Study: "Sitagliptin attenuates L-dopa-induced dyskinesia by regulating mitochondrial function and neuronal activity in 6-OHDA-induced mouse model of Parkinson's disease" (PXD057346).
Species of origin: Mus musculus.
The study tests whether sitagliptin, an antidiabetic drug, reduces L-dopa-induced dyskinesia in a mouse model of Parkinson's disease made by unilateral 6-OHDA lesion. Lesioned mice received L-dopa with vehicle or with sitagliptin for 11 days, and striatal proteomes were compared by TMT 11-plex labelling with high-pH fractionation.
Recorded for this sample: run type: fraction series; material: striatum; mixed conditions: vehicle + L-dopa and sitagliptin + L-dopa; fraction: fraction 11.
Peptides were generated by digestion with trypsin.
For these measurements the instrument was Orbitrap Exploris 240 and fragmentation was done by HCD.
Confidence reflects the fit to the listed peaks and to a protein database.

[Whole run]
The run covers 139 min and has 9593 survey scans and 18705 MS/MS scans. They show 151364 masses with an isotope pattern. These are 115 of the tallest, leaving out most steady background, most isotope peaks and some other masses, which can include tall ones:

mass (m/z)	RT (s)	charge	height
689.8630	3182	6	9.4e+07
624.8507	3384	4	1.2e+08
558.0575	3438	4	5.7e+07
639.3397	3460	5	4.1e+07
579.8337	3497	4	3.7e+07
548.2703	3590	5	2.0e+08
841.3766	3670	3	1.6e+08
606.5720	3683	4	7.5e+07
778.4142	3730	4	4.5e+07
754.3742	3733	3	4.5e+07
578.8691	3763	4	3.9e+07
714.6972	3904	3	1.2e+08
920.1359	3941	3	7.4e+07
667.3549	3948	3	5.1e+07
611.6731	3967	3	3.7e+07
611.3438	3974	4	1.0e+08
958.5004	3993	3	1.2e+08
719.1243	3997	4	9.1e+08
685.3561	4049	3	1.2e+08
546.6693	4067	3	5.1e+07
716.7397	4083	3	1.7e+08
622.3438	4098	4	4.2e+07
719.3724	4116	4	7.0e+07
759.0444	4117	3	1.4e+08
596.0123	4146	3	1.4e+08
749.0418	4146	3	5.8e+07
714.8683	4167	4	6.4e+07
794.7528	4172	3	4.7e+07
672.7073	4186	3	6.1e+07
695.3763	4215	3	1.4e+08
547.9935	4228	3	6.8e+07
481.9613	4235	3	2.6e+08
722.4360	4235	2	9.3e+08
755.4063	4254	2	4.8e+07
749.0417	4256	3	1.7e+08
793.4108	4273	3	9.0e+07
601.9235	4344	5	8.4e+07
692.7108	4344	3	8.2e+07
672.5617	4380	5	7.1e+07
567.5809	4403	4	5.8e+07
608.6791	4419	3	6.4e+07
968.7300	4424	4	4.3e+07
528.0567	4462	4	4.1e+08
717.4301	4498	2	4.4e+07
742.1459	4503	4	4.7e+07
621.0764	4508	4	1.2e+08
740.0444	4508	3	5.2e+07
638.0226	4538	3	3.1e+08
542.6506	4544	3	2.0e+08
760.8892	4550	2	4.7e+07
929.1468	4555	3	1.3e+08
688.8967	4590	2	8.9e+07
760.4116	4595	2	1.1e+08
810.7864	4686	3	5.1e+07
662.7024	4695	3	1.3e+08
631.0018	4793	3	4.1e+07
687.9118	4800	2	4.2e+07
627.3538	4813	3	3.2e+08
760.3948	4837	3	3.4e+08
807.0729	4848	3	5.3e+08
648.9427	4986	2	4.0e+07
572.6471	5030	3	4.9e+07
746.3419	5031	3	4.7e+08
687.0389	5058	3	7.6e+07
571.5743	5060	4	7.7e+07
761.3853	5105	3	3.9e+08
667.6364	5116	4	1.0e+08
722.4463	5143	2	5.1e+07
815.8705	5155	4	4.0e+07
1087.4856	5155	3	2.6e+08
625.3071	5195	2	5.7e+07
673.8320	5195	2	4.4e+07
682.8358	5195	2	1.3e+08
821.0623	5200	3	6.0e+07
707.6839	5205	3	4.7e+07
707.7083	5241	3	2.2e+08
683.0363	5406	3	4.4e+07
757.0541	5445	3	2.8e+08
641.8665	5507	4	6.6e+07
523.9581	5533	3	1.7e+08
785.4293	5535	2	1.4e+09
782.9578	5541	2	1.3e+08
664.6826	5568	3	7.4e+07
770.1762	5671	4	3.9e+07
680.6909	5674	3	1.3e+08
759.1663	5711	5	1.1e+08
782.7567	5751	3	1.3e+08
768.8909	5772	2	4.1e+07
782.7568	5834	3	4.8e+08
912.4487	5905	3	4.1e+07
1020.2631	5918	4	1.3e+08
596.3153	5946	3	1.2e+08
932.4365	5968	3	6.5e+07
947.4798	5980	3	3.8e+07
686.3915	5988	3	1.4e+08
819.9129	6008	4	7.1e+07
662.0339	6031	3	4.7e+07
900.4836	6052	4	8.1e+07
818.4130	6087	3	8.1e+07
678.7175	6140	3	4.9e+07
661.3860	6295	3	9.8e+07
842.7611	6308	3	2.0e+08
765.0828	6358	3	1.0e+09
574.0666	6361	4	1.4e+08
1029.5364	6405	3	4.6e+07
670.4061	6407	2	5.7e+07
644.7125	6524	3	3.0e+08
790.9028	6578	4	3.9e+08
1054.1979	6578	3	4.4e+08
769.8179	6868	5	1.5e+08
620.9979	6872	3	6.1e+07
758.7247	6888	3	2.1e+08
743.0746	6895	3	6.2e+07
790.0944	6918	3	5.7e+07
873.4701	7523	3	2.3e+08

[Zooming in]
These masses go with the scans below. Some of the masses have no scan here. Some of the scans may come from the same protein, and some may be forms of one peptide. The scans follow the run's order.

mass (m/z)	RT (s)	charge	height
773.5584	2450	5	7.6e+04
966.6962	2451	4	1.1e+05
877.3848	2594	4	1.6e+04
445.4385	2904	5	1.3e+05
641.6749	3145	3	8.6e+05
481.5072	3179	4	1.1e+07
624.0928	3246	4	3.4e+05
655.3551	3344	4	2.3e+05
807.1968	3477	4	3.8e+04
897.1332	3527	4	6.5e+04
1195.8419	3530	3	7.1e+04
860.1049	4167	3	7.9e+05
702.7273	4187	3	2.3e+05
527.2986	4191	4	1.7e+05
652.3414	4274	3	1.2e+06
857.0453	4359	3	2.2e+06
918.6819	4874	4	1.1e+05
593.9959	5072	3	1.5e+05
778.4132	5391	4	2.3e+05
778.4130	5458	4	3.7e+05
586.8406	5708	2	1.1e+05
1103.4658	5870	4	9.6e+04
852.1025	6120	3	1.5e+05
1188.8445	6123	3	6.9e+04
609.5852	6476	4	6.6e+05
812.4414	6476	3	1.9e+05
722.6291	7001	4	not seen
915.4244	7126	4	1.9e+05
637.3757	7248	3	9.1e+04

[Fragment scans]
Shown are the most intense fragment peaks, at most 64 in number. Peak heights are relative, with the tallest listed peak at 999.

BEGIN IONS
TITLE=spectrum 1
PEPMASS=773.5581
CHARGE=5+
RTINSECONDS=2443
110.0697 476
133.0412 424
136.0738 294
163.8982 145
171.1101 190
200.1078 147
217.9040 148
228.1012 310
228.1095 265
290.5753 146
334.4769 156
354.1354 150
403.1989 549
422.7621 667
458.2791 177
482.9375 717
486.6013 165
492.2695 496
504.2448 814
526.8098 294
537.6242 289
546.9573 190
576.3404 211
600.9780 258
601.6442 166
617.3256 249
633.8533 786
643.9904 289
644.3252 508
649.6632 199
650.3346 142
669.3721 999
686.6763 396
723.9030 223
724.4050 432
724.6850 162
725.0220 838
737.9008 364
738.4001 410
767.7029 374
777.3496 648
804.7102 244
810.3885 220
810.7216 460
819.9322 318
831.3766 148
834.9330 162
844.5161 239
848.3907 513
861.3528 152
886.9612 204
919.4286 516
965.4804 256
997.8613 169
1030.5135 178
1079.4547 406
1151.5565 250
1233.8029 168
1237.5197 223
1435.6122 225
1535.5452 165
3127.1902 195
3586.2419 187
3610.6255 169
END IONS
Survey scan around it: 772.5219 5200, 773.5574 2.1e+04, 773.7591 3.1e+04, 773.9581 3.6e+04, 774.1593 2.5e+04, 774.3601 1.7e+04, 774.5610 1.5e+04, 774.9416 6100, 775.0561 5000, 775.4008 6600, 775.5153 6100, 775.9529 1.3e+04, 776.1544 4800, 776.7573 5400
Best candidate: [TMT6plex]-K[TMT6plex]AADAHVDAHYYEQNEQPTGTC[Carbamidomethyl]AAC[Carbamidomethyl]ITGGNR [0.99]
Ions assigned: b9^2 = 669.3721, y5 = 504.2448, b8^2 = 633.8533, b4^2 = 422.7621, y7 = 777.3496, y4 = 403.1989, y9 = 919.4286, y8 = 848.3907, b13^3 13C = 644.3252, b10^3 = 492.2695, imm H = 110.0697, b17^3 13C = 810.7216, imm C(cam) = 133.0412, b10^2 13C = 738.4001, y10 = 1079.4547, b14^3 = 686.6763, b16^3 = 767.7029, b10^2 = 737.9008, b6^2 = 526.8098, imm Y = 136.0738, b13^3 = 643.9904, b12^3 = 600.9780, b13^2 = 965.4804, y6 = 617.3256, b4 = 844.5161, y14 = 1435.6122, y12 = 1237.5197, b17^3 = 810.3885, b7^2 = 576.3404, b5^2 = 458.2791, b15^3 = 724.6850

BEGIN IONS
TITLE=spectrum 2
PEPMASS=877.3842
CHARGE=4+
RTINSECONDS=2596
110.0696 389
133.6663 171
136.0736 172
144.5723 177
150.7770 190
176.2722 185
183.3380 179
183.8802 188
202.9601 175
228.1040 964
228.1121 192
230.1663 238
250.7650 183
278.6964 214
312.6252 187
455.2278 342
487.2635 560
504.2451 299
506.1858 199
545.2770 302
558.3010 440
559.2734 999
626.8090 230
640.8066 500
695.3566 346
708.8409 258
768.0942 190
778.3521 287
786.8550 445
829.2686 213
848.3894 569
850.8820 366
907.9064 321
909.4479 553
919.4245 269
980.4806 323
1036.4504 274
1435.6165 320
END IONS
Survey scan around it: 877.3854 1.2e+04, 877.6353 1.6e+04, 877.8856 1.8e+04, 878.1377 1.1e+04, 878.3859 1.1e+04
Compared with scan 1, the neutral mass is about 357.25 Da lighter. Shared peaks include that scan's y5, y8, y9 and y14. Moved by the same mass, divided by the ion's charge: scan 1's b4 to 487.2635 (b3 here), b8^2 to 455.2278 (b7^2 here), b10^2 to 559.2734 (b9^2 here), b13^2 to 786.8550 (b12^2 here).
Best candidate: [TMT6plex]-AADAHVDAHYYEQNEQPTGTC[Carbamidomethyl]AAC[Carbamidomethyl]ITGGNR [0.90]
Ions assigned: b9^2 = 559.2734, y8 = 848.3894, b3 = 487.2635, b7 = 909.4479, b10^2 = 640.8066, b12^2 = 786.8550, b4 = 558.3010, imm H = 110.0696, b13^2 = 850.8820, b5 = 695.3566, b7^2 = 455.2278, b8 = 980.4806, b14^2 = 907.9064, y14 = 1435.6165, y5 = 504.2451, b16^2 = 1036.4504, y9 = 919.4245, tag ion = 230.1663, imm Y = 136.0736

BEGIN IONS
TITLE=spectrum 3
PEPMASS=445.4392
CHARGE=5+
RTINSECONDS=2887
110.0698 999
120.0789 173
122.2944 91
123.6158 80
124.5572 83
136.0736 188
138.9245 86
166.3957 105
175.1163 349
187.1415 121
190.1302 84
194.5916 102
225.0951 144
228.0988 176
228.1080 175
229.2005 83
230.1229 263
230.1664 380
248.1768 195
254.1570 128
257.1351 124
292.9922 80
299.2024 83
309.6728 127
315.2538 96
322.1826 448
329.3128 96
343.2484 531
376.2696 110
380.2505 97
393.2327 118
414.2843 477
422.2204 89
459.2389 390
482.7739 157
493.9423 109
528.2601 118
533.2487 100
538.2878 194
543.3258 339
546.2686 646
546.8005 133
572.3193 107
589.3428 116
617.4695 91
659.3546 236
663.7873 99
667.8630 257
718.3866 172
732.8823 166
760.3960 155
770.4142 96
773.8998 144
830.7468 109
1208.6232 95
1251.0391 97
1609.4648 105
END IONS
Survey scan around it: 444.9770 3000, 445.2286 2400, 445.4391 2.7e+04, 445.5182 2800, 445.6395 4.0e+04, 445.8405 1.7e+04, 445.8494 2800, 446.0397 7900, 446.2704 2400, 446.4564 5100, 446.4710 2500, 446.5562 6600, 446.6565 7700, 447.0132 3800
Best candidate: [TMT6plex]-LAEQHRQIEETLSHFR [0.90]
Ions assigned: imm H = 110.0698, y4 = 546.2686, b1 = 343.2484, b2 = 414.2843, y2 = 322.1826, y3 = 459.2389, tag ion = 230.1664, y1 = 175.1163, b3 = 543.3258, y3^2 = 230.1229, b9^2 = 667.8630, y5 = 659.3546, b7-NH3^2 = 538.2878, imm F = 120.0789, b6^2 = 482.7739, y6 = 760.3960, SH internal = 225.0951, b11-H2O^2 = 773.8998, b7^2 = 546.8005, y4-H2O = 528.2601, a1 = 315.2538, QHR internal = 422.2204

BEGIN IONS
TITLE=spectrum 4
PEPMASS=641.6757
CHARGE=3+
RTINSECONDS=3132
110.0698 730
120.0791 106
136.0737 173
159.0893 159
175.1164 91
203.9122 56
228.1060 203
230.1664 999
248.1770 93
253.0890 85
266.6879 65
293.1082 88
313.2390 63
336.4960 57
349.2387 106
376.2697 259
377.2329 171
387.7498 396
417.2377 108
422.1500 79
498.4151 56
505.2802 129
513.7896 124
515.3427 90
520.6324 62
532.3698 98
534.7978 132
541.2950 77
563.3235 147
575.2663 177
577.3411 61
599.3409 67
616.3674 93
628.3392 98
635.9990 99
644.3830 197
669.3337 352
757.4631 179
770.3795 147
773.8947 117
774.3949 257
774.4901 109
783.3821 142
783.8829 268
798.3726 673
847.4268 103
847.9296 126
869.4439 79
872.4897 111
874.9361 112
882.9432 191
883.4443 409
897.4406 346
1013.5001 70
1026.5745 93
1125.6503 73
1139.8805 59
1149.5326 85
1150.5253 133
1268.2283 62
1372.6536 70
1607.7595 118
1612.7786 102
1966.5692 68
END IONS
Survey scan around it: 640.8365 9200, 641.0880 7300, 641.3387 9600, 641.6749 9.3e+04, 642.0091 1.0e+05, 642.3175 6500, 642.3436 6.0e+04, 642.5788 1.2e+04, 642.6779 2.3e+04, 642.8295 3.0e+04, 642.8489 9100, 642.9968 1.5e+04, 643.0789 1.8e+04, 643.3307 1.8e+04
Best candidate: [TMT6plex]-FYEEVHDLERK[TMT6plex] [0.99]
Ions assigned: tag ion = 230.1664, imm H = 110.0698, b4 = 798.3726, y4^2 = 387.7498, b3 = 669.3337, b5 = 897.4406, y1 = 376.2697, y3-NH3 = 644.3830, y4-NH3 = 757.4631, b7^2 = 575.2663, imm Y = 136.0737, b1 = 377.2329, a4 = 770.3795, y7^2 = 563.3235, y6-NH3^2 = 505.2802, y6^2 = 513.7896, y10^2 = 773.8947, y5-NH3 = 872.4897, y4 = 774.4901, a1 = 349.2387, imm F = 120.0791, precursor-NH3^3 = 635.9990, y2 = 532.3698, y6 = 1026.5745, y2-NH3 = 515.3427, YE internal = 293.1082, b7 = 1149.5326, HD internal = 253.0890, a5 = 869.4439, YEE internal = 422.1500, y7 = 1125.6503, y2^2 = 266.6879

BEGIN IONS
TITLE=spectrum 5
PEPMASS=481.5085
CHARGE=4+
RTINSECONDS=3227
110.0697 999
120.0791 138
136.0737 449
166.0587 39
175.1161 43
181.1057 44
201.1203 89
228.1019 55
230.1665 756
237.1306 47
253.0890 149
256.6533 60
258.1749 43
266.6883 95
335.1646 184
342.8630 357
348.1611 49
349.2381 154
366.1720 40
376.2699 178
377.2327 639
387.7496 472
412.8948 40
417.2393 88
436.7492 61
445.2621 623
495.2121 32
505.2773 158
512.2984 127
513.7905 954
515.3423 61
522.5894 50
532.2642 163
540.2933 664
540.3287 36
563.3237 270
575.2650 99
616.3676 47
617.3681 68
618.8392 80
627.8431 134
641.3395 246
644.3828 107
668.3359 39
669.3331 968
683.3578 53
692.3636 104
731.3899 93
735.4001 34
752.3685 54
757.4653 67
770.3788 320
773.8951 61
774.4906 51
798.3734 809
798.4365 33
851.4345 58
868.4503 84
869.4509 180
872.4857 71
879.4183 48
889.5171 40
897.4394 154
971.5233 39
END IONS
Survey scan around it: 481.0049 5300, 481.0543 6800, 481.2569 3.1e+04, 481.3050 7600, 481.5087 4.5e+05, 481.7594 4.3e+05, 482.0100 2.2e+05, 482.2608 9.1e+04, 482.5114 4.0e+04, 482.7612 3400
Same neutral mass as scan 4, at another charge, but 2 min later. Shared peaks include scan 4's b7^2, y1, y2^2, y4, y4^2, y6^2, y7^2 and y10^2.
Best candidate: [TMT6plex]-FYEEVHDLERK[TMT6plex] [0.99]
Ions assigned: imm H = 110.0697, b3 = 669.3331, y6^2 = 513.7905, b4 = 798.3734, tag ion = 230.1665, b2 = 540.2933, b1 = 377.2327, y5^2 = 445.2621, y4^2 = 387.7496, imm Y = 136.0737, y6^3 = 342.8630, a4 = 770.3788, y7^2 = 563.3237, a3 = 641.3395, a5 = 869.4509, y1 = 376.2699, y6-NH3^2 = 505.2773, a1 = 349.2381, b5 = 897.4394, HD internal = 253.0890, imm F = 120.0791, y8^2 = 627.8431, a2 = 512.2984, y3-NH3 = 644.3828, y9^2 = 692.3636, b7^2 = 575.2650, y2^2 = 266.6883, y8-H2O^2 = 618.8392, y5-NH3 = 872.4857, y4-NH3 = 757.4653, y5-NH3^2 = 436.7492, y10^2 = 773.8951, y2-NH3 = 515.3423, y9-H2O^2 = 683.3578, y4 = 774.4906, EVH-H2O internal = 348.1611, VH internal = 237.1306, y2-NH3^2 = 258.1749, y5 = 889.5171, EVH internal = 366.1720, EEVH internal = 495.2121

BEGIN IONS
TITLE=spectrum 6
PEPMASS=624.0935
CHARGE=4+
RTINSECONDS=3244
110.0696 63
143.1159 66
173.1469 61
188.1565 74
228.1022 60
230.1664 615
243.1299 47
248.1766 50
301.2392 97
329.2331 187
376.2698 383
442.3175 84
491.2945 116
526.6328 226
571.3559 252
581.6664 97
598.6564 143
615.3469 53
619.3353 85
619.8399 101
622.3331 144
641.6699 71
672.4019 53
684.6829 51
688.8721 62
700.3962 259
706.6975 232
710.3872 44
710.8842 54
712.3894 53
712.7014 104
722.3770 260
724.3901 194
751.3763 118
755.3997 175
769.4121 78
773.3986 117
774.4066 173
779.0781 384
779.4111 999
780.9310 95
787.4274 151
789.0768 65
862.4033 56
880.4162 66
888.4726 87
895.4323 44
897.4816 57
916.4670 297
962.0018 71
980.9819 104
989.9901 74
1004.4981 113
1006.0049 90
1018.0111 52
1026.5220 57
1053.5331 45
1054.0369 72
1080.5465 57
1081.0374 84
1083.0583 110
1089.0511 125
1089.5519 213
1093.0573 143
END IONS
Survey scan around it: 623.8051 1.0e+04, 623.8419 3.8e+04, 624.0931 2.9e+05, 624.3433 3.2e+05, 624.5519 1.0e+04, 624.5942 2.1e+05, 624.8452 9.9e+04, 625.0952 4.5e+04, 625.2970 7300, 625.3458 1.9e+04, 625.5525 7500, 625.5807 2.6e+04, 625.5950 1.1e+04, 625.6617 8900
Best candidate: [TMT6plex]-VLEESELARK[TMT6plex]EEMDK[TMT6plex] [0.99]
Ions assigned: tag ion = 230.1664, y1 = 376.2698, b6 = 916.4670, y14^3 = 722.3770, b4 = 700.3962, b3 = 571.3559, b14^3 = 706.6975, y9^3 = 526.6328, y8-NH3^2 = 724.3901, b1 = 329.2331, b5 = 787.4274, y3 = 622.3331, y11^3 = 598.6564, y4 = 751.3763, y2 = 491.2945, y14^2 = 1083.0583, precursor-NH3^4 = 619.8399, b11^3 = 581.6664, a1 = 301.2392, y9-NH3^2 = 780.9310, y11-H2O^2 = 888.4726, y6^2 = 619.3353, b2 = 442.3175, b5-H2O = 769.4121, y12^3 = 641.6699, y12^2 = 962.0018, y5 = 880.4162, y7-NH3^2 = 688.8721, y11^2 = 897.4816, y13^2 = 1026.5220, y5-H2O = 862.4033, a4 = 672.4019, y13-NH3^2 = 1018.0111, y13^3 = 684.6829, LE internal = 243.1299

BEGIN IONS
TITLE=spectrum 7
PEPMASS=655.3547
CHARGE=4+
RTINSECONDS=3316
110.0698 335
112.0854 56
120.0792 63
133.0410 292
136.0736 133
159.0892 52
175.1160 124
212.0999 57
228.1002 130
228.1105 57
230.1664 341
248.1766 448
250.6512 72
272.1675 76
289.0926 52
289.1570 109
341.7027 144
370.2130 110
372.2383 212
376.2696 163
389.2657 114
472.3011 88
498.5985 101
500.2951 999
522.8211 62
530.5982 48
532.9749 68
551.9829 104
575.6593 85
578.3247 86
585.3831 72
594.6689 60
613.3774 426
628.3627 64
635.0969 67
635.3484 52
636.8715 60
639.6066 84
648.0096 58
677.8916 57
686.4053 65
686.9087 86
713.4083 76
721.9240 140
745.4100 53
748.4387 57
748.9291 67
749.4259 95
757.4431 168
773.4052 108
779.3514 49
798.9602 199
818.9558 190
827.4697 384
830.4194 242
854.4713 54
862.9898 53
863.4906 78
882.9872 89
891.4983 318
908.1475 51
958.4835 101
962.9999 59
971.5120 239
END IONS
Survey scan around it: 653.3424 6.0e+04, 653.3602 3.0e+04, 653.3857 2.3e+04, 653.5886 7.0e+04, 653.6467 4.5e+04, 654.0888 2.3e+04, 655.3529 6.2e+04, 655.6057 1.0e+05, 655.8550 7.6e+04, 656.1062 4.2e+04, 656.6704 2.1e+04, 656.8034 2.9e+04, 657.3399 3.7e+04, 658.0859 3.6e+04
Best candidate: [TMT6plex]-AAQLC[Carbamidomethyl]GAGM[Oxidation]AAVVEK[TMT6plex]IRENR [0.99]
Ions assigned: b3 = 500.2951, b4 = 613.3774, tag ion = 230.1664, imm C(cam) = 133.0410, b6 = 830.4194, b2 = 372.2383, y11^2 = 757.4431, y10^2 = 721.9240, y1 = 175.1160, y2 = 289.1570, b5 = 773.4052, b8 = 958.4835, y11-NH3^2 13C = 749.4259, a3 = 472.3011, y9^2 13C = 686.9087, y10-NH3^2 = 713.4083, a4 = 585.3831, y11-NH3^2 = 748.9291, y9^2 = 686.4053, y8-NH3^2 = 628.3627, y6^2 = 522.8211, y8^2 = 636.8715, y9-NH3^2 = 677.8916, y11-H2O^2 = 748.4387, imm R-NH3 = 112.0854, a5 = 745.4100, C[Carbamidomethyl]GA internal = 289.0926

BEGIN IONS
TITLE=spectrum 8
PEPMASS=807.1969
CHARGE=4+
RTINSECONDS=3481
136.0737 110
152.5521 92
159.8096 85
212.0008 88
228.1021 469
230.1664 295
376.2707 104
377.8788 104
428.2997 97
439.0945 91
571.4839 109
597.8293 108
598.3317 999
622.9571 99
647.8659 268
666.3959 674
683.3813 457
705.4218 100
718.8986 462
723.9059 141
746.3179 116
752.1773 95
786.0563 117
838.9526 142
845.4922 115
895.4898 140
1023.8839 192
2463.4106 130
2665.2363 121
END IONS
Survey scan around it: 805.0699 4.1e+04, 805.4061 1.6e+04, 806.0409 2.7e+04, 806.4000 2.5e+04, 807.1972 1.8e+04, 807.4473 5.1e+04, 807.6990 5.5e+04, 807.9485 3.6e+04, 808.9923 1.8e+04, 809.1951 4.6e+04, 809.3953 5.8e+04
Best candidate: [TMT6plex]-GK[TMT6plex]FTTSDVAAIETDK[TMT6plex]EGVQNAK[TMT6plex] [0.90]
Ions assigned: b7^2 = 598.3317, y8^2 = 666.3959, b10^2 = 718.8986, b9^2 = 683.3813, tag ion = 230.1664, b8^2 = 647.8659, y11^2 = 838.9526, y9^2 = 723.9059, y12^2 = 895.4898, y6 = 845.4922, y1 = 376.2707

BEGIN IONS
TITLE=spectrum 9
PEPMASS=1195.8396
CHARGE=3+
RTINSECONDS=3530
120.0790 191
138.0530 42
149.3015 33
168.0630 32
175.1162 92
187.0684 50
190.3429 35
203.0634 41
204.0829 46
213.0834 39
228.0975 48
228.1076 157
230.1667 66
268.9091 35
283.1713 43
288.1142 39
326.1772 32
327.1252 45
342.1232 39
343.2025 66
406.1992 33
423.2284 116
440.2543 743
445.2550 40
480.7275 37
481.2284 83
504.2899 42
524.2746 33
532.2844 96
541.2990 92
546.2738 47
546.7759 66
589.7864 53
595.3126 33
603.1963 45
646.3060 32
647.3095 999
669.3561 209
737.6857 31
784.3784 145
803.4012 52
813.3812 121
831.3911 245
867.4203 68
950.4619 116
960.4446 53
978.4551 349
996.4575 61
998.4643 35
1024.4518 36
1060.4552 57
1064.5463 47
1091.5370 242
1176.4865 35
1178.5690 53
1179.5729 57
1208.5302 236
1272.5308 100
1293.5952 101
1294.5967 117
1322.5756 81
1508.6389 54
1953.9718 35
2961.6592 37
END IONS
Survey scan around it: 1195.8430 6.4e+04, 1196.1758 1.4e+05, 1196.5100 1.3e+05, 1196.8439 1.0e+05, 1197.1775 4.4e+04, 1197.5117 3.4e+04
Best candidate: [TMT6plex]-SQSDPSFLSDSSATSTDAGENPDEM[Oxidation]DQTPPAR [0.90]
Ions assigned: b4 = 647.3095, y4 = 440.2543, b7 = 978.4551, b6 = 831.3911, b8 = 1091.5370, y11-CH4SO = 1208.5302, y6 = 669.3561, imm F = 120.0790, y7 = 784.3784, b6-H2O = 813.3812, b10 13C = 1294.5967, y4-NH3 = 423.2284, a7 = 950.4619, b10 = 1293.5952, y11 = 1272.5308, b3 = 532.2844, y5 = 541.2990, y1 = 175.1162, y12-CH4SO = 1322.5756, y8-CH4SO = 867.4203, y3 = 343.2025, tag ion = 230.1667, y9-CH4SO = 996.4575, y9 = 1060.4552, b9 13C = 1179.5729, y14-CH4SO = 1508.6389, b7-H2O = 960.4446, b9 = 1178.5690, a6 = 803.4012, DA internal = 187.0684, NPD internal = 327.1252, a3 = 504.2899, SD internal = 203.0634, b2 = 445.2550, DP internal = 213.0834, PDE internal = 342.1232, TDA internal = 288.1142, y5-NH3 = 524.2746, y3-NH3 = 326.1772

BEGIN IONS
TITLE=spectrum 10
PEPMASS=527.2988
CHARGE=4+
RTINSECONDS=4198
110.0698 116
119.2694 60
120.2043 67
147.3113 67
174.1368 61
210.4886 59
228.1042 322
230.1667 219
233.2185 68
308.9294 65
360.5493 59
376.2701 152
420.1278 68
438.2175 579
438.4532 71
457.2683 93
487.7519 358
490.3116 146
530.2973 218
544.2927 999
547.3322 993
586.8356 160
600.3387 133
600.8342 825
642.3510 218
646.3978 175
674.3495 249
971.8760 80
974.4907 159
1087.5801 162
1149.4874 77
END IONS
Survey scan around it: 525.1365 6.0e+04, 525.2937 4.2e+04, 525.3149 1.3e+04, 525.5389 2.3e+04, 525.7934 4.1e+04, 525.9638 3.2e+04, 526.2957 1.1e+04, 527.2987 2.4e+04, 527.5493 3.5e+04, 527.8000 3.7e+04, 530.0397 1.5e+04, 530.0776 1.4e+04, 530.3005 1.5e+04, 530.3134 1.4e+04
Best candidate: [TMT6plex]-TERGSDVIIM[Oxidation]LVGNK[TMT6plex] [0.99]
Ions assigned: b8^2 = 544.2927, y3 = 547.3322, b9^2 = 600.8342, b6^2 = 438.2175, b7^2 = 487.7519, b10^2 = 674.3495, tag ion = 230.1667, y4 = 646.3978, b8 = 1087.5801, b7 = 974.4907, y1 = 376.2701, y2 = 490.3116

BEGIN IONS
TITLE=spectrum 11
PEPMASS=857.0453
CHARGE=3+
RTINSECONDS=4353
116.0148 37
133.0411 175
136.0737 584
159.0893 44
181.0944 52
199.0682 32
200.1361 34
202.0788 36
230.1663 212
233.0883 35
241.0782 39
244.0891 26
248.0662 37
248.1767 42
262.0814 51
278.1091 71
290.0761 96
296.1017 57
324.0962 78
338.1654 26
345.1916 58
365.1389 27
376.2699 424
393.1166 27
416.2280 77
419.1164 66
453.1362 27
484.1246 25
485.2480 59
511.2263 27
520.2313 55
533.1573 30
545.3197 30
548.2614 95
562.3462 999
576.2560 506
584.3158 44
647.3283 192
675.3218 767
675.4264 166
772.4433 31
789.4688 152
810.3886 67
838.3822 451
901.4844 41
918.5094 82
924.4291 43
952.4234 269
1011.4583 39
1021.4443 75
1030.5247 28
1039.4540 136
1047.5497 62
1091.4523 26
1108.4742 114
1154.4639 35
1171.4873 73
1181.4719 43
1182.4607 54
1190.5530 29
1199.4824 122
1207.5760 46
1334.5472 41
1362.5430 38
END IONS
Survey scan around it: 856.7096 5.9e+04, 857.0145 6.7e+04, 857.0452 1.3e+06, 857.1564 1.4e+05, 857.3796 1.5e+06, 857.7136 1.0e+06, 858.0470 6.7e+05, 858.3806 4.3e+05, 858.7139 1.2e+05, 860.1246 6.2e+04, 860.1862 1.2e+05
Best candidate: [TMT6plex]-DAC[Carbamidomethyl]VYNSC[Carbamidomethyl]YC[Carbamidomethyl]EENIWK[TMT6plex] [0.99]
Ions assigned: y2 = 562.3462, b4 = 675.3218, imm Y = 136.0737, b3 = 576.2560, b5 = 838.3822, y1 = 376.2699, b6 = 952.4234, tag ion = 230.1663, a4 = 647.3283, imm C(cam) = 133.0411, y3 = 675.4264, y4 = 789.4688, b7 = 1039.4540, b8 = 1199.4824, C[Carbamidomethyl]E internal = 290.0761, a3 = 548.2614, y5 = 918.5094, C[Carbamidomethyl]Y internal = 324.0962, b2 = 416.2280, b7-H2O = 1021.4443, a8 = 1171.4873, YN internal = 278.1091, a5 = 810.3886, C[Carbamidomethyl]EE internal = 419.1164, y6 = 1047.5497, b1 = 345.1916, C[Carbamidomethyl]Y-CO internal = 296.1017, b8-NH3 = 1182.4607, C[Carbamidomethyl]E-CO internal = 262.0814, y7 = 1207.5760, imm W = 159.0893, b8-H2O = 1181.4719, a6 = 924.4291, y5-NH3 = 901.4844, a9 = 1334.5472, a7 = 1011.4583, b9 = 1362.5430, SC[Carbamidomethyl] internal = 248.0662, NS internal = 202.0788, y4-NH3 = 772.4433, y2-NH3 = 545.3197, C[Carbamidomethyl]EEN internal = 533.1573, y7-NH3 = 1190.5530, y6-NH3 = 1030.5247, YNS internal = 365.1389, YC[Carbamidomethyl]E internal = 453.1362, EN internal = 244.0891, C[Carbamidomethyl]YC[Carbamidomethyl] internal = 484.1246

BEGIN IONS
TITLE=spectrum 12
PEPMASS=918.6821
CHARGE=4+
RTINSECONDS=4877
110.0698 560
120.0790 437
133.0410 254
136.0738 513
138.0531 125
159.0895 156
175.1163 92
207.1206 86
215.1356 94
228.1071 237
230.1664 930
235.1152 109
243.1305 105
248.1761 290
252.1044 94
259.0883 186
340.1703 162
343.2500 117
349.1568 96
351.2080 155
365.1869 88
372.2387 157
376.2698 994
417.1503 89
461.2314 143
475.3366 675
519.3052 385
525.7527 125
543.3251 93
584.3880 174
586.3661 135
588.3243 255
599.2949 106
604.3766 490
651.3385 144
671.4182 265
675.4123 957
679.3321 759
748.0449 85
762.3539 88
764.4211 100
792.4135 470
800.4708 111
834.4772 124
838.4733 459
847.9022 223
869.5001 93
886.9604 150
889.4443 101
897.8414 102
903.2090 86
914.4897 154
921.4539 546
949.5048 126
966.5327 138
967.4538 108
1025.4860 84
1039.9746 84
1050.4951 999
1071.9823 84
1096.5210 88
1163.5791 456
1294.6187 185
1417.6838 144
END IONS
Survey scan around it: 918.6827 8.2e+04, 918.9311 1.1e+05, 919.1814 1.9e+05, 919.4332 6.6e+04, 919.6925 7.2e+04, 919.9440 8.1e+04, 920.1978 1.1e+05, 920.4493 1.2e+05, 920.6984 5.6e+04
Best candidate: [TMT6plex]-AAFC[Carbamidomethyl]LEELMM[Oxidation]TNPHNHLYC[Carbamidomethyl]QQYAEVK[TMT6plex] [0.90]; else [TMT6plex]-AAFC[Carbamidomethyl]LEELM[Oxidation]MTNPHNHLYC[Carbamidomethyl]QQYAEVK[TMT6plex] [0.05]
Ions assigned (top candidate): b7 = 1050.4951, y1 = 376.2698, y4 = 675.4123, tag ion = 230.1664, b4 = 679.3321, y2 = 475.3366, imm H = 110.0698, b6 = 921.4539, imm Y = 136.0738, y3 = 604.3766, b5 = 792.4135, y5 = 838.4733, b8 = 1163.5791, imm F = 120.0790, b3 = 519.3052, imm C(cam) = 133.0410, EE internal = 259.0883, b9 = 1294.6187, b2 = 372.2387, a4 = 651.3385, y9 = 1417.6838, y6 = 966.5327, y3-H2O = 586.3661, y6-NH3 = 949.5048, PH internal = 235.1152, PHNHL internal = 599.2949, LE internal = 243.1305, a5 = 764.4211, NPH internal = 349.1568, HN internal = 252.1044, LE-CO internal = 215.1356, C[Carbamidomethyl]QQ internal = 417.1503, NHL internal = 365.1869, PHNHLY internal = 762.3539, PH-CO internal = 207.1206

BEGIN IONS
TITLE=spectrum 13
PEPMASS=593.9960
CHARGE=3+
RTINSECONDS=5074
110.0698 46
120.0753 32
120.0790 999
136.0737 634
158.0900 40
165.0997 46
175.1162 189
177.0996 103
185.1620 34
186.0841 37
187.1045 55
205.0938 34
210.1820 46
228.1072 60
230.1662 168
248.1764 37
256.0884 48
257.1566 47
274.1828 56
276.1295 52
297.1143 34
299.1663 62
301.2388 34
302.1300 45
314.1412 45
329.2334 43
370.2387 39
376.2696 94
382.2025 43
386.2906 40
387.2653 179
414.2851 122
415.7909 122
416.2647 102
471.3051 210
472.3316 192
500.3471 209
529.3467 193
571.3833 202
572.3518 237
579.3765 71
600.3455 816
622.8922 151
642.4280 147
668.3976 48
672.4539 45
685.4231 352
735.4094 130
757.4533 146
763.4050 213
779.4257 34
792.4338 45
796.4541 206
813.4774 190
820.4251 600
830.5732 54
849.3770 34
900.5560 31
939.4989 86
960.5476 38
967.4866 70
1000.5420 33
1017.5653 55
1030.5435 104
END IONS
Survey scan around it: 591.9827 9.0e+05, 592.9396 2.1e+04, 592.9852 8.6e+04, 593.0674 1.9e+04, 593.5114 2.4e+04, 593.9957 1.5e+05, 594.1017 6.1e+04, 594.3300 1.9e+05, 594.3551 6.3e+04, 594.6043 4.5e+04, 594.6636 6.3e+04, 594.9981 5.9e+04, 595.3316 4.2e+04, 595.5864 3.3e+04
Best candidate: no reliable match

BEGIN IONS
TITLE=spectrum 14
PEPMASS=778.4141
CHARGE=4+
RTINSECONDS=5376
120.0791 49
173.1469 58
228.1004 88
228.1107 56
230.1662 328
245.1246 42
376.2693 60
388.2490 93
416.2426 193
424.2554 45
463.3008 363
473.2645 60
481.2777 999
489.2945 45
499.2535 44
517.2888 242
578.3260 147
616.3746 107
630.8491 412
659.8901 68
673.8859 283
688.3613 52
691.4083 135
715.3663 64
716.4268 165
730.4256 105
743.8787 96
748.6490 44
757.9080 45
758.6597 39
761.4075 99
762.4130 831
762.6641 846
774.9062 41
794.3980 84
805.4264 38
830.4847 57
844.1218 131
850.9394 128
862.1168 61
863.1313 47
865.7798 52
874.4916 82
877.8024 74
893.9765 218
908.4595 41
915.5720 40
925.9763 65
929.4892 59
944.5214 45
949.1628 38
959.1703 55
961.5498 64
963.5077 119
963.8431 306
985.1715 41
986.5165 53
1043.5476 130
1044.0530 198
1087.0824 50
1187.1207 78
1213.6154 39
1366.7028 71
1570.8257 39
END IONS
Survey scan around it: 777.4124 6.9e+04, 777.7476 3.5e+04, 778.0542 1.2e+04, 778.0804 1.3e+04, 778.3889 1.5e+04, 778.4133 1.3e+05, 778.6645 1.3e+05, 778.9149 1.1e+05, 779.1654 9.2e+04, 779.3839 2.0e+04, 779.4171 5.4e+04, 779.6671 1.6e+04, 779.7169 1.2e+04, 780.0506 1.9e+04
Best candidate: [TMT6plex]-WTPFIK[TMT6plex]DIM[Oxidation]EDAIDNRLDSK[TMT6plex] [0.99]
Ions assigned: y6^2 = 481.2777, precursor-CH4SO^4 13C = 762.6641, precursor-CH4SO^4 = 762.4130, y9^2 = 630.8491, y2 = 463.3008, tag ion = 230.1662, b7^2 = 673.8859, b2 = 517.2888, b1 = 416.2426, y3 = 578.3260, y4 = 691.4083, b6^2 = 616.3746, b8^2 = 730.4256, b4 = 761.4075, y11-H2O^2 = 743.8787, a1 = 388.2490, b5 = 874.4916, b11^2 = 925.9763, y6 = 961.5498, y1 = 376.2693, y5-NH3 = 830.4847, y10^2 = 688.3613, imm F = 120.0791, y5^2 = 424.2554, a2 = 489.2945, y6-NH3 = 944.5214, IDNR internal = 499.2535, PF internal = 245.1246

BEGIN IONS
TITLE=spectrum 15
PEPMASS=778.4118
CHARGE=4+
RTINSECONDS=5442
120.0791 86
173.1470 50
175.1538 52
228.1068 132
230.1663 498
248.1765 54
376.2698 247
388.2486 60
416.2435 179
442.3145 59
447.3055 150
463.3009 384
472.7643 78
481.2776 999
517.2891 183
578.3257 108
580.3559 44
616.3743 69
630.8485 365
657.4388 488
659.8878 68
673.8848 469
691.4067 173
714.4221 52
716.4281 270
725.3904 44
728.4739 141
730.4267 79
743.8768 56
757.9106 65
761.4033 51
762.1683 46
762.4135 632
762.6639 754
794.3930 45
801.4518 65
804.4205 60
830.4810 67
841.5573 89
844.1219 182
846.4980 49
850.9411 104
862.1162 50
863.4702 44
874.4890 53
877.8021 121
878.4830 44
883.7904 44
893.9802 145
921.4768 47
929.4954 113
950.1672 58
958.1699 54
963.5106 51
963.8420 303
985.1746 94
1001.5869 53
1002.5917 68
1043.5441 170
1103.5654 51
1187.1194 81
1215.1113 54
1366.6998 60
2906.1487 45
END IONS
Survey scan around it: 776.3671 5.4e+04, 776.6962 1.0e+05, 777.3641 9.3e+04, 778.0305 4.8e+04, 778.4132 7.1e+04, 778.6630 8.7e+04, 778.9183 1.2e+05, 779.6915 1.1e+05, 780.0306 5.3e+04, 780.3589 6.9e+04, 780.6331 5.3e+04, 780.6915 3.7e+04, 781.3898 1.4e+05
The same precursor as scan 14. Shared peaks include scan 14's b7^2, b8^2, y1, y2, y3, y4, y6^2 and y9^2.
Best candidate: [TMT6plex]-WTPFIK[TMT6plex]DIM[Oxidation]EDAIDNRLDSK[TMT6plex] [0.99]
Ions assigned: y6^2 = 481.2776, precursor-CH4SO^4 13C = 762.6639, precursor-CH4SO^4 = 762.4135, tag ion = 230.1663, b7^2 = 673.8848, y2 = 463.3009, y9^2 = 630.8485, y1 = 376.2698, b2 = 517.2891, b1 = 416.2435, y4 = 691.4067, y3 = 578.3257, imm F = 120.0791, b8^2 = 730.4267, y6-NH3^2 = 472.7643, b6^2 = 616.3743, y5-NH3 = 830.4810, a1 = 388.2486, y11-H2O^2 = 743.8768, b5 = 874.4890, b4 = 761.4033, a5 = 846.4980

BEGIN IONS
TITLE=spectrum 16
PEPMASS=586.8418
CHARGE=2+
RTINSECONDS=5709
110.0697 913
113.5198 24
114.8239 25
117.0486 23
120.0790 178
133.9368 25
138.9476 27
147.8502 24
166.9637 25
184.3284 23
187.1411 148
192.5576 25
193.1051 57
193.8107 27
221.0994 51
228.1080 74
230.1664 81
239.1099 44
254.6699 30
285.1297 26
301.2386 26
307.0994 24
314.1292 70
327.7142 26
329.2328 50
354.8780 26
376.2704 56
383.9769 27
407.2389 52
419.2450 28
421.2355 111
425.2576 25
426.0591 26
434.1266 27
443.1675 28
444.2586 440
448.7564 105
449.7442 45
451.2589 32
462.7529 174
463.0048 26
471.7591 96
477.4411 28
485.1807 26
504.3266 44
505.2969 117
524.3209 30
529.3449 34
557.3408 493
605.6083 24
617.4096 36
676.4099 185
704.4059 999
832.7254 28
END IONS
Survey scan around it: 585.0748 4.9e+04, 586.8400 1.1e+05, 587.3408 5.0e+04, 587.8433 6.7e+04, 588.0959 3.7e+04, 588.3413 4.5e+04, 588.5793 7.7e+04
Best candidate: [TMT6plex]-VDIFHTLV [0.90]
Ions assigned: b4 = 704.4059, imm H = 110.0697, b3 = 557.3408, b2 = 444.2586, a4 = 676.4099, imm F = 120.0790, b6-H2O^2 = 462.7529, b5^2 = 421.2355, b6^2 = 471.7591, tag ion = 230.1664, HT-H2O internal = 221.0994, b1 = 329.2328, HT internal = 239.1099, a3 = 529.3449, y4-H2O = 451.2589, FH internal = 285.1297, a1 = 301.2386

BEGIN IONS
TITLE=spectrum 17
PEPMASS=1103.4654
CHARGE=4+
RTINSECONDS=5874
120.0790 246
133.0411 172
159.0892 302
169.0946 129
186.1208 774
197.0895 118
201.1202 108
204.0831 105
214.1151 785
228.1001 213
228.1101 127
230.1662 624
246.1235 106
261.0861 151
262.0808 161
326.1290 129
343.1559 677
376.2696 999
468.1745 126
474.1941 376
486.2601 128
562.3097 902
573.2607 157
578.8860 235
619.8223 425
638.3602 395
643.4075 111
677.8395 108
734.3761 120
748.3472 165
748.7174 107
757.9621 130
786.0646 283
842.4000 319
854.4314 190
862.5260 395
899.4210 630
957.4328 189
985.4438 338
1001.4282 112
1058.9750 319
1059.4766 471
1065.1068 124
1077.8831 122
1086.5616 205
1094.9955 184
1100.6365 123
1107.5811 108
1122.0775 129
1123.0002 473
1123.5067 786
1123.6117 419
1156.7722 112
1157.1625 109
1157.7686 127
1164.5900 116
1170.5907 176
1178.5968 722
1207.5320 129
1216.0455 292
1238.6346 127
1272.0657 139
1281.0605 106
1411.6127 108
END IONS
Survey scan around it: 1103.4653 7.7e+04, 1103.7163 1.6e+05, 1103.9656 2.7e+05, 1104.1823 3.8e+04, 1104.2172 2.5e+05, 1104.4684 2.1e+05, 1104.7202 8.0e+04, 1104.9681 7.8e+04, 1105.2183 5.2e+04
Best candidate: NVEMVEGNQGQMC[Carbamidomethyl]INM[Oxidation]EWGAFGDNGC[Carbamidomethyl]LDDIRTDFDK[TMT6plex] [0.45]; else NVEMVEGNQGQM[Oxidation]C[Carbamidomethyl]INMEWGAFGDNGC[Carbamidomethyl]LDDIRTDFDK[TMT6plex] [0.45]
Ions assigned (top candidate): y1 = 376.2696, y7^2 = 562.3097, y18^2 13C = 1123.5067, b2 = 214.1151, a2 = 186.1208, b3 = 343.1559, y13^2 = 899.4210, tag ion = 230.1662, y18^2 = 1123.0002, y16^2 13C = 1059.4766, y8^2 = 619.8223, y7 = 1123.6117, y3 = 638.3602, b4 = 474.1941, y15^2 = 985.4438, y16^2 = 1058.9750, y12^2 = 842.4000, imm W = 159.0892, y19^2 = 1216.0455, imm F = 120.0790, y5 = 854.4314, imm C(cam) = 133.0411, NM[Oxidation] internal = 262.0808, b5 = 573.2607, EM internal = 261.0861, b3-NH3 = 326.1290, y19-NH3^2 = 1207.5320, DIRT internal = 486.2601, y8 = 1238.6346, b2-NH3 = 197.0895, b9 = 1001.4282

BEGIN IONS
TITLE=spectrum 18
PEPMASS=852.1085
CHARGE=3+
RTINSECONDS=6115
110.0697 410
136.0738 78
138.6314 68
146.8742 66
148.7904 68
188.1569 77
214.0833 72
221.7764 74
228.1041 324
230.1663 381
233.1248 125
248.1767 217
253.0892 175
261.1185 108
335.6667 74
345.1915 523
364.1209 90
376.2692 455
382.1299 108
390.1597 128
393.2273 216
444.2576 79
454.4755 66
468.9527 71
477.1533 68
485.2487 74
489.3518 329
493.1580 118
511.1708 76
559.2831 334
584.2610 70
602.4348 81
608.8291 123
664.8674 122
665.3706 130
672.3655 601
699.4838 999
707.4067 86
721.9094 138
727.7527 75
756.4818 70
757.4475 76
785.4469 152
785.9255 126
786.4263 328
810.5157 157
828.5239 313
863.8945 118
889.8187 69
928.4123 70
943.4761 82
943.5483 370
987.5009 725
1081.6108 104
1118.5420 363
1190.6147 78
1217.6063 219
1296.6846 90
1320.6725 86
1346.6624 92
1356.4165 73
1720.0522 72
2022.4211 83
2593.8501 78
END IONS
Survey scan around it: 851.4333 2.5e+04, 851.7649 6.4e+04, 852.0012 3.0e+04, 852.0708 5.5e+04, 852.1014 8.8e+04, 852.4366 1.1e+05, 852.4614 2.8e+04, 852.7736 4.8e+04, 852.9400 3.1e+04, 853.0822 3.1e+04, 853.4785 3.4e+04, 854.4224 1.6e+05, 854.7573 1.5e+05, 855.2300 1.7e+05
Best candidate: [TMT6plex]-N[Deamidated]VDLLSDMVQEHDEPILK[TMT6plex] [0.99]
Ions assigned: y4 = 699.4838, b7 = 987.5009, b4 = 672.3655, b1 = 345.1915, y1 = 376.2692, imm H = 110.0697, tag ion = 230.1663, y6 = 943.5483, b8 = 1118.5420, b3 = 559.2831, y2 = 489.3518, y5 = 828.5239, b9 = 1217.6063, HD internal = 253.0892, y5-H2O = 810.5157, b5 = 785.4469, b13^2 = 863.8945, EHD internal = 382.1299, EHD-H2O internal = 364.1209, y9-NH3 = 1320.6725, y3 = 602.4348, b2 = 444.2576, a5 = 757.4475, EHDE internal = 511.1708, b14^2 = 928.4123

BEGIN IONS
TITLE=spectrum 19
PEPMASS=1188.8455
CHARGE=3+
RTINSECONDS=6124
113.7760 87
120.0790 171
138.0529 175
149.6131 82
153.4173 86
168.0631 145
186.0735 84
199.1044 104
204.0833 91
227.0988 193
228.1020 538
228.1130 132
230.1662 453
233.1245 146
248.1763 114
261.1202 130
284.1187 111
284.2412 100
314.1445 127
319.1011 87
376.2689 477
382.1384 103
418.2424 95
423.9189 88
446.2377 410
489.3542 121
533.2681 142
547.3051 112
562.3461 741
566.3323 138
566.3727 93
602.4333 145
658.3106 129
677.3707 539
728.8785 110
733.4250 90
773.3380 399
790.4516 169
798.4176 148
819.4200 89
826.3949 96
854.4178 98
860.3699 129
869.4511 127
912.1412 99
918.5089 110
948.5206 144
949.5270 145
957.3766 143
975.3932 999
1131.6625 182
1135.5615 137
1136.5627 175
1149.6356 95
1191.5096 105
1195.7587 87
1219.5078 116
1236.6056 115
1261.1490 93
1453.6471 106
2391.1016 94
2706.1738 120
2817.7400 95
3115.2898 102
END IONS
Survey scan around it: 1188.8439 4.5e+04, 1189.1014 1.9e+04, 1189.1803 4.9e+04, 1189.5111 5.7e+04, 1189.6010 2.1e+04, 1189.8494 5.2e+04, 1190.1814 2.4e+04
Best candidate: [TMT6plex]-SEPDDSDPFSFDGPEIM[Oxidation]GC[Carbamidomethyl]TGC[Carbamidomethyl]QIDWK[TMT6plex] [0.99]
Ions assigned: b7 = 975.3932, y2 = 562.3461, y3 = 677.3707, y1 = 376.2689, tag ion = 230.1662, b2 = 446.2377, b5 = 773.3380, EP internal = 227.0988, y7 13C = 1136.5627, imm F = 120.0790, y4 = 790.4516, b7-H2O = 957.3766, y7 = 1135.5615, IM[Oxidation] internal = 261.1202, b6 = 860.3699, b4 = 658.3106, b9 = 1219.5078, y8 = 1236.6056, GPE internal = 284.1187, y5 = 918.5089, y10 = 1453.6471, a9 = 1191.5096, EP-CO internal = 199.1044, a2 = 418.2424, GC[Carbamidomethyl]T internal = 319.1011

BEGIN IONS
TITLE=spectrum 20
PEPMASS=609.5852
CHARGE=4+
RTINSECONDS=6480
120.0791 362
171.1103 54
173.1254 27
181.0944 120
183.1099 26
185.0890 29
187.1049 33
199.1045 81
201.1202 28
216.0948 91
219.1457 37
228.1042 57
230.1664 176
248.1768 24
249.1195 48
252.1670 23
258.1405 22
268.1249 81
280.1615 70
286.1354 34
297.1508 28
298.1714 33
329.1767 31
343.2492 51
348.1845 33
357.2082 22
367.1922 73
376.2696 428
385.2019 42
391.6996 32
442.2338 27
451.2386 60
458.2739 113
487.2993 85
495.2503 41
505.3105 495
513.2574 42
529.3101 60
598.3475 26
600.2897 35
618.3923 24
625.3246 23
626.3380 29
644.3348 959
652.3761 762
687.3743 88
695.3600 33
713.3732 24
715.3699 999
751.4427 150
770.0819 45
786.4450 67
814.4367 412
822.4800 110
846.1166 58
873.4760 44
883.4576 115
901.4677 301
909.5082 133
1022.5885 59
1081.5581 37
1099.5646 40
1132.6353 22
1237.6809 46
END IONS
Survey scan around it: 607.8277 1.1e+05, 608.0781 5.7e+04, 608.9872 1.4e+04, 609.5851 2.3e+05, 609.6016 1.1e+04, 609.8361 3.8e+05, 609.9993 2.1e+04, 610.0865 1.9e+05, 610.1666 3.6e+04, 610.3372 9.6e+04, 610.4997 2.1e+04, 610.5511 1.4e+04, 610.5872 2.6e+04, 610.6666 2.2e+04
Best candidate: [TMT6plex]-LDADAVSPTVSQLSAVFEK[TMT6plex] [0.99]
Ions assigned: b5 = 715.3699, b4 = 644.3348, y3 = 652.3761, y2 = 505.3105, y1 = 376.2696, b6 = 814.4367, imm F = 120.0791, b7 = 901.4677, tag ion = 230.1664, y4 = 751.4427, y6 = 909.5082, PT-H2O internal = 181.0944, b7-H2O = 883.4576, b2 = 458.2739, y5 = 822.4800, SQ internal = 216.0948, a5 = 687.3743, y2-H2O = 487.2993, PT internal = 199.1045, PTV-H2O internal = 280.1615, a6 = 786.4450, b3 = 529.3101, y7 = 1022.5885, AV internal = 171.1103, b1 = 343.2492, y9 = 1237.6809, a7 = 873.4760, PTVSQ internal = 513.2574, VSPT internal = 385.2019, b9 = 1099.5646, b9-H2O = 1081.5581, DAV internal = 286.1354, VS internal = 187.1049, PTV internal = 298.1714, SQL internal = 329.1767, SP internal = 185.0890, PTVSQL internal = 626.3380, TV internal = 201.1202, TV-CO internal = 173.1254, TV-H2O internal = 183.1099, y8-H2O = 1132.6353, AVS internal = 258.1405

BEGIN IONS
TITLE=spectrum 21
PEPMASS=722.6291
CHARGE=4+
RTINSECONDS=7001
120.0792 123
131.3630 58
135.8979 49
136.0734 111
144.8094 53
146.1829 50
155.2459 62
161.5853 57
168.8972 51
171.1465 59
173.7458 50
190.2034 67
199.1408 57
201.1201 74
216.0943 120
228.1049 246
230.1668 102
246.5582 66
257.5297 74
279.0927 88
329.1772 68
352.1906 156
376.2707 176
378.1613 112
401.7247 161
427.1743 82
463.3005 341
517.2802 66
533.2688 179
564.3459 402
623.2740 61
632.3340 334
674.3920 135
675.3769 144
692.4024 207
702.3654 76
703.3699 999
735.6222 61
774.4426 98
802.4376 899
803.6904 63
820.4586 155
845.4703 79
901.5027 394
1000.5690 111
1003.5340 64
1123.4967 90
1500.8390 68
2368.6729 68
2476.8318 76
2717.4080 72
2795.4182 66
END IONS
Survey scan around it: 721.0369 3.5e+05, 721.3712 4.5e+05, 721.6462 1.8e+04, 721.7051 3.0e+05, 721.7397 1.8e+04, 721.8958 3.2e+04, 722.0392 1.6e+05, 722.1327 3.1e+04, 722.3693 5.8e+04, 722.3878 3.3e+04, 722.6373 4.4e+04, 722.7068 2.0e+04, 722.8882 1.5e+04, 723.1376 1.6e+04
Best candidate: [TMT6plex]-DSTVAVVVYDITNLNSFQQTSK[TMT6plex] [0.99]
Ions assigned: b5 = 703.3699, b6 = 802.4376, y3 = 564.3459, b7 = 901.5027, y2 = 463.3005, b4 = 632.3340, y4 = 692.4024, b3 = 533.2688, y1 = 376.2707, y5-H2O^2 = 401.7247, y5 = 820.4586, y4-NH3 = 675.3769, y4-H2O = 674.3920, imm F = 120.0792, TN internal = 216.0943, VYD internal = 378.1613, b8 = 1000.5690, imm Y = 136.0734, tag ion = 230.1668, a6 = 774.4426, YD internal = 279.0927, TV internal = 201.1201, ITN internal = 329.1772, VV-CO internal = 171.1465, VV internal = 199.1408

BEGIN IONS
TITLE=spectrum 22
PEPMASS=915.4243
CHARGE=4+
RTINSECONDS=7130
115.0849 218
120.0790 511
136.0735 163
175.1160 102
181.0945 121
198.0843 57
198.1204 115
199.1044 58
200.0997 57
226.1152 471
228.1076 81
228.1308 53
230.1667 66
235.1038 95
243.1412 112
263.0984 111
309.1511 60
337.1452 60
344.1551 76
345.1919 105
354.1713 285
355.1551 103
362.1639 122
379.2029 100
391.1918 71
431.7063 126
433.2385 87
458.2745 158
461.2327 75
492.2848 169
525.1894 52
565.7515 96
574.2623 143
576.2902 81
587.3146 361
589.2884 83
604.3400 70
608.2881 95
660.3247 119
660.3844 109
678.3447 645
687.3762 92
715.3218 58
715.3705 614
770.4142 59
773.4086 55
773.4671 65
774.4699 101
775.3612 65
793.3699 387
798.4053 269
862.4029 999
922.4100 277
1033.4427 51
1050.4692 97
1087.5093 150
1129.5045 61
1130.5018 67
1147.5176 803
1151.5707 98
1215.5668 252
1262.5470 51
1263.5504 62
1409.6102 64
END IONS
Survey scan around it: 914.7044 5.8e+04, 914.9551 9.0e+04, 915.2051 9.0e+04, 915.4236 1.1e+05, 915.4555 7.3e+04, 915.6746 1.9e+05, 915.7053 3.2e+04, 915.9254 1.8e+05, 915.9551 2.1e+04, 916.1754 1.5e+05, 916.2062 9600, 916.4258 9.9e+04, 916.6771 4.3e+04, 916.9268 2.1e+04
Best candidate: [TMT6plex]-DIEQM[Oxidation]PQQPTYVQALFDFDPQEDGELGFR [0.99]
Ions assigned: b5 = 862.4029, y10 = 1147.5176, y6 = 678.3447, b4 = 715.3705, imm F = 120.0790, PQ internal = 226.1152, y7 = 793.3699, b3 = 587.3146, PQQ internal = 354.1713, y8 = 922.4100, b5-CH4SO = 798.4053, b8 = 1215.5668, y4 = 492.2848, imm Y = 136.0735, b2 = 458.2745, b7 = 1087.5093, y10^2 = 574.2623, PTY internal = 362.1639, PT-H2O internal = 181.0945, PTYVQA internal = 660.3247, PQ-CO internal = 198.1204, FD internal = 263.0984, b1 = 345.1919, PQE internal = 355.1551, y1 = 175.1160, y3 = 379.2029, b8-CH4SO = 1151.5707, y9 = 1050.4692, y10-NH3^2 = 565.7515, FD-CO internal = 235.1038, a4 = 687.3762, PTYVQ internal = 589.2884, PTY-H2O internal = 344.1551, PTYV internal = 461.2327, YVQ internal = 391.1918, y10-NH3 = 1130.5018, tag ion = 230.1667, y7-H2O = 775.3612, y12 = 1409.6102, y11 13C = 1263.5504, y10-H2O = 1129.5045, PQE-H2O internal = 337.1452, PT internal = 199.1044, QA internal = 200.0997, VQ internal = 228.1308, FDFD internal = 525.1894, y9-NH3 = 1033.4427, y11 = 1262.5470

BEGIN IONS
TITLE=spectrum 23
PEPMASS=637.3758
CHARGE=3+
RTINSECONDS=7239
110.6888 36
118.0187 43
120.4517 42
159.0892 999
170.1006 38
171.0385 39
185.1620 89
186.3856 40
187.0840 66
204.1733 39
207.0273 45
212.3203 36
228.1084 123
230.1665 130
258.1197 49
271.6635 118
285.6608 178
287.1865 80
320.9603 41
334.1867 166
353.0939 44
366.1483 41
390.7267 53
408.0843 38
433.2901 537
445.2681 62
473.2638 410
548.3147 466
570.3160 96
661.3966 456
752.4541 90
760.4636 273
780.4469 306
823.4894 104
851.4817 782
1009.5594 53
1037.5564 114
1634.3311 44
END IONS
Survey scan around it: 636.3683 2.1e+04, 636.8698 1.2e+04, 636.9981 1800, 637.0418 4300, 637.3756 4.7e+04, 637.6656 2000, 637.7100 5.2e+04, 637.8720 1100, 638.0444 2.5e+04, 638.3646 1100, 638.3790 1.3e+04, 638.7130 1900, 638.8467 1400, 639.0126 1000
Best candidate: [TMT6plex]-GWPPLAWLVIDGK[TMT6plex] [0.99]
Ions assigned: imm W = 159.0892, b6 = 851.4817, y2 = 433.2901, y3 = 548.3147, y4 = 661.3966, b2 = 473.2638, b5 = 780.4469, y5 = 760.4636, tag ion = 230.1665, b7 = 1037.5564, a6 = 823.4894, b3 = 570.3160, a5 = 752.4541, b1 = 287.1865, a2 = 445.2681, a7 = 1009.5594, AW internal = 258.1197

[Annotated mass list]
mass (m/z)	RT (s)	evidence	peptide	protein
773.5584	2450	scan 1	[TMT6plex]-K[TMT6plex]AADAHVDAHYYEQNEQPTGTC[Carbamidomethyl]AAC[Carbamidomethyl]ITGGNR	Adk
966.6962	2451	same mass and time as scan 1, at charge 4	[TMT6plex]-K[TMT6plex]AADAHVDAHYYEQNEQPTGTC[Carbamidomethyl]AAC[Carbamidomethyl]ITGGNR	Adk
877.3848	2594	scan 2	[TMT6plex]-AADAHVDAHYYEQNEQPTGTC[Carbamidomethyl]AAC[Carbamidomethyl]ITGGNR	Adk
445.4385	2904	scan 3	[TMT6plex]-LAEQHRQIEETLSHFR	Hk1
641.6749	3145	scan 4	[TMT6plex]-FYEEVHDLERK[TMT6plex]	Nap1l1 (or a close relative)
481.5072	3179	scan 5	[TMT6plex]-FYEEVHDLERK[TMT6plex]	Nap1l1 (or a close relative)
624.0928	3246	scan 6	[TMT6plex]-VLEESELARK[TMT6plex]EEMDK[TMT6plex]	Ppp1r9b
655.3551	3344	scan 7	[TMT6plex]-AAQLC[Carbamidomethyl]GAGM[Oxidation]AAVVEK[TMT6plex]IRENR	Hk1
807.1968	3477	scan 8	[TMT6plex]-GK[TMT6plex]FTTSDVAAIETDK[TMT6plex]EGVQNAK[TMT6plex]	Hk1
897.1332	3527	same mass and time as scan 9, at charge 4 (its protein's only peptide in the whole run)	[TMT6plex]-SQSDPSFLSDSSATSTDAGENPDEM[Oxidation]DQTPPAR	Phactr3 (rests on one peptide)
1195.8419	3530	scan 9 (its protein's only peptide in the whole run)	[TMT6plex]-SQSDPSFLSDSSATSTDAGENPDEM[Oxidation]DQTPPAR	Phactr3 (rests on one peptide)
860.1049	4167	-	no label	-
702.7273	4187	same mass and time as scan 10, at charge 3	[TMT6plex]-TERGSDVIIM[Oxidation]LVGNK[TMT6plex]	Rab6b (or a close relative)
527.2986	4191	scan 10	[TMT6plex]-TERGSDVIIM[Oxidation]LVGNK[TMT6plex]	Rab6b (or a close relative)
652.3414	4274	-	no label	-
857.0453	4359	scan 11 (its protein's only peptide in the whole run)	[TMT6plex]-DAC[Carbamidomethyl]VYNSC[Carbamidomethyl]YC[Carbamidomethyl]EENIWK[TMT6plex]	Ntaq1 (rests on one peptide)
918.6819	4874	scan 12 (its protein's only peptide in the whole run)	[TMT6plex]-AAFC[Carbamidomethyl]LEELMM[Oxidation]TNPHNHLYC[Carbamidomethyl]QQYAEVK[TMT6plex] (site uncertain)	Emc2 (rests on one peptide)
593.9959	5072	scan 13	no label	-
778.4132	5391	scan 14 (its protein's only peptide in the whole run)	[TMT6plex]-WTPFIK[TMT6plex]DIM[Oxidation]EDAIDNRLDSK[TMT6plex]	Stxbp3 (rests on one peptide)
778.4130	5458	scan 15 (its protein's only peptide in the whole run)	[TMT6plex]-WTPFIK[TMT6plex]DIM[Oxidation]EDAIDNRLDSK[TMT6plex]	Stxbp3 (rests on one peptide)
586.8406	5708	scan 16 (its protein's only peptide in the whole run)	[TMT6plex]-VDIFHTLV	Ift27 (rests on one peptide)
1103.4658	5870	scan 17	NVEMVEGNQGQMC[Carbamidomethyl]INM[Oxidation]EWGAFGDNGC[Carbamidomethyl]LDDIRTDFDK[TMT6plex] (site uncertain)	Hk1
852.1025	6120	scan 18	[TMT6plex]-N[Deamidated]VDLLSDMVQEHDEPILK[TMT6plex]	Nap1l1
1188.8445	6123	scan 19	[TMT6plex]-SEPDDSDPFSFDGPEIM[Oxidation]GC[Carbamidomethyl]TGC[Carbamidomethyl]QIDWK[TMT6plex]	Nap1l1
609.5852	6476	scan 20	[TMT6plex]-LDADAVSPTVSQLSAVFEK[TMT6plex]	Ppp1r9b
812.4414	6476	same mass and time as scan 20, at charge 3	[TMT6plex]-LDADAVSPTVSQLSAVFEK[TMT6plex]	Ppp1r9b
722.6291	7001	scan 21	[TMT6plex]-DSTVAVVVYDITNLNSFQQTSK[TMT6plex]	Rab6b
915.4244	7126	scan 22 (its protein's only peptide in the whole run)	[TMT6plex]-DIEQM[Oxidation]PQQPTYVQALFDFDPQEDGELGFR	Grb2 (rests on one peptide)
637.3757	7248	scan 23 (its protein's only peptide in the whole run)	[TMT6plex]-GWPPLAWLVIDGK[TMT6plex]	Dip2a (rests on one peptide)

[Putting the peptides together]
- Scans 1 and 2: 2 peptides of Adenosine kinase (Adk, P55264). These scans cover residues 118-148 of its 361 residues.
- Scans 3, 7, 8 and 17: 4 peptides of Hexokinase-1 (Hk1, P17710). These scans cover residues 388-409, 519-534, 748-783 and 886-905 of its 974 residues.
- Scans 4, 5, 18 and 19: 3 peptides of Nucleosome assembly protein 1-like 1 (Nap1l1, P28656). These scans cover residues 95-105, 177-194 and 237-263 of its 391 residues. 1 of the peptides could also come from a close relative.
- Scans 6 and 20: 2 peptides of Neurabin-2 (Ppp1r9b, Q6R891). These scans cover residues 199-217 and 782-796 of its 817 residues.
- Scans 10 and 21: 2 peptides of Ras-related protein Rab-6B (Rab6b, P61294). These scans cover residues 85-106 and 113-127 of its 208 residues. 1 of the peptides could also come from a close relative.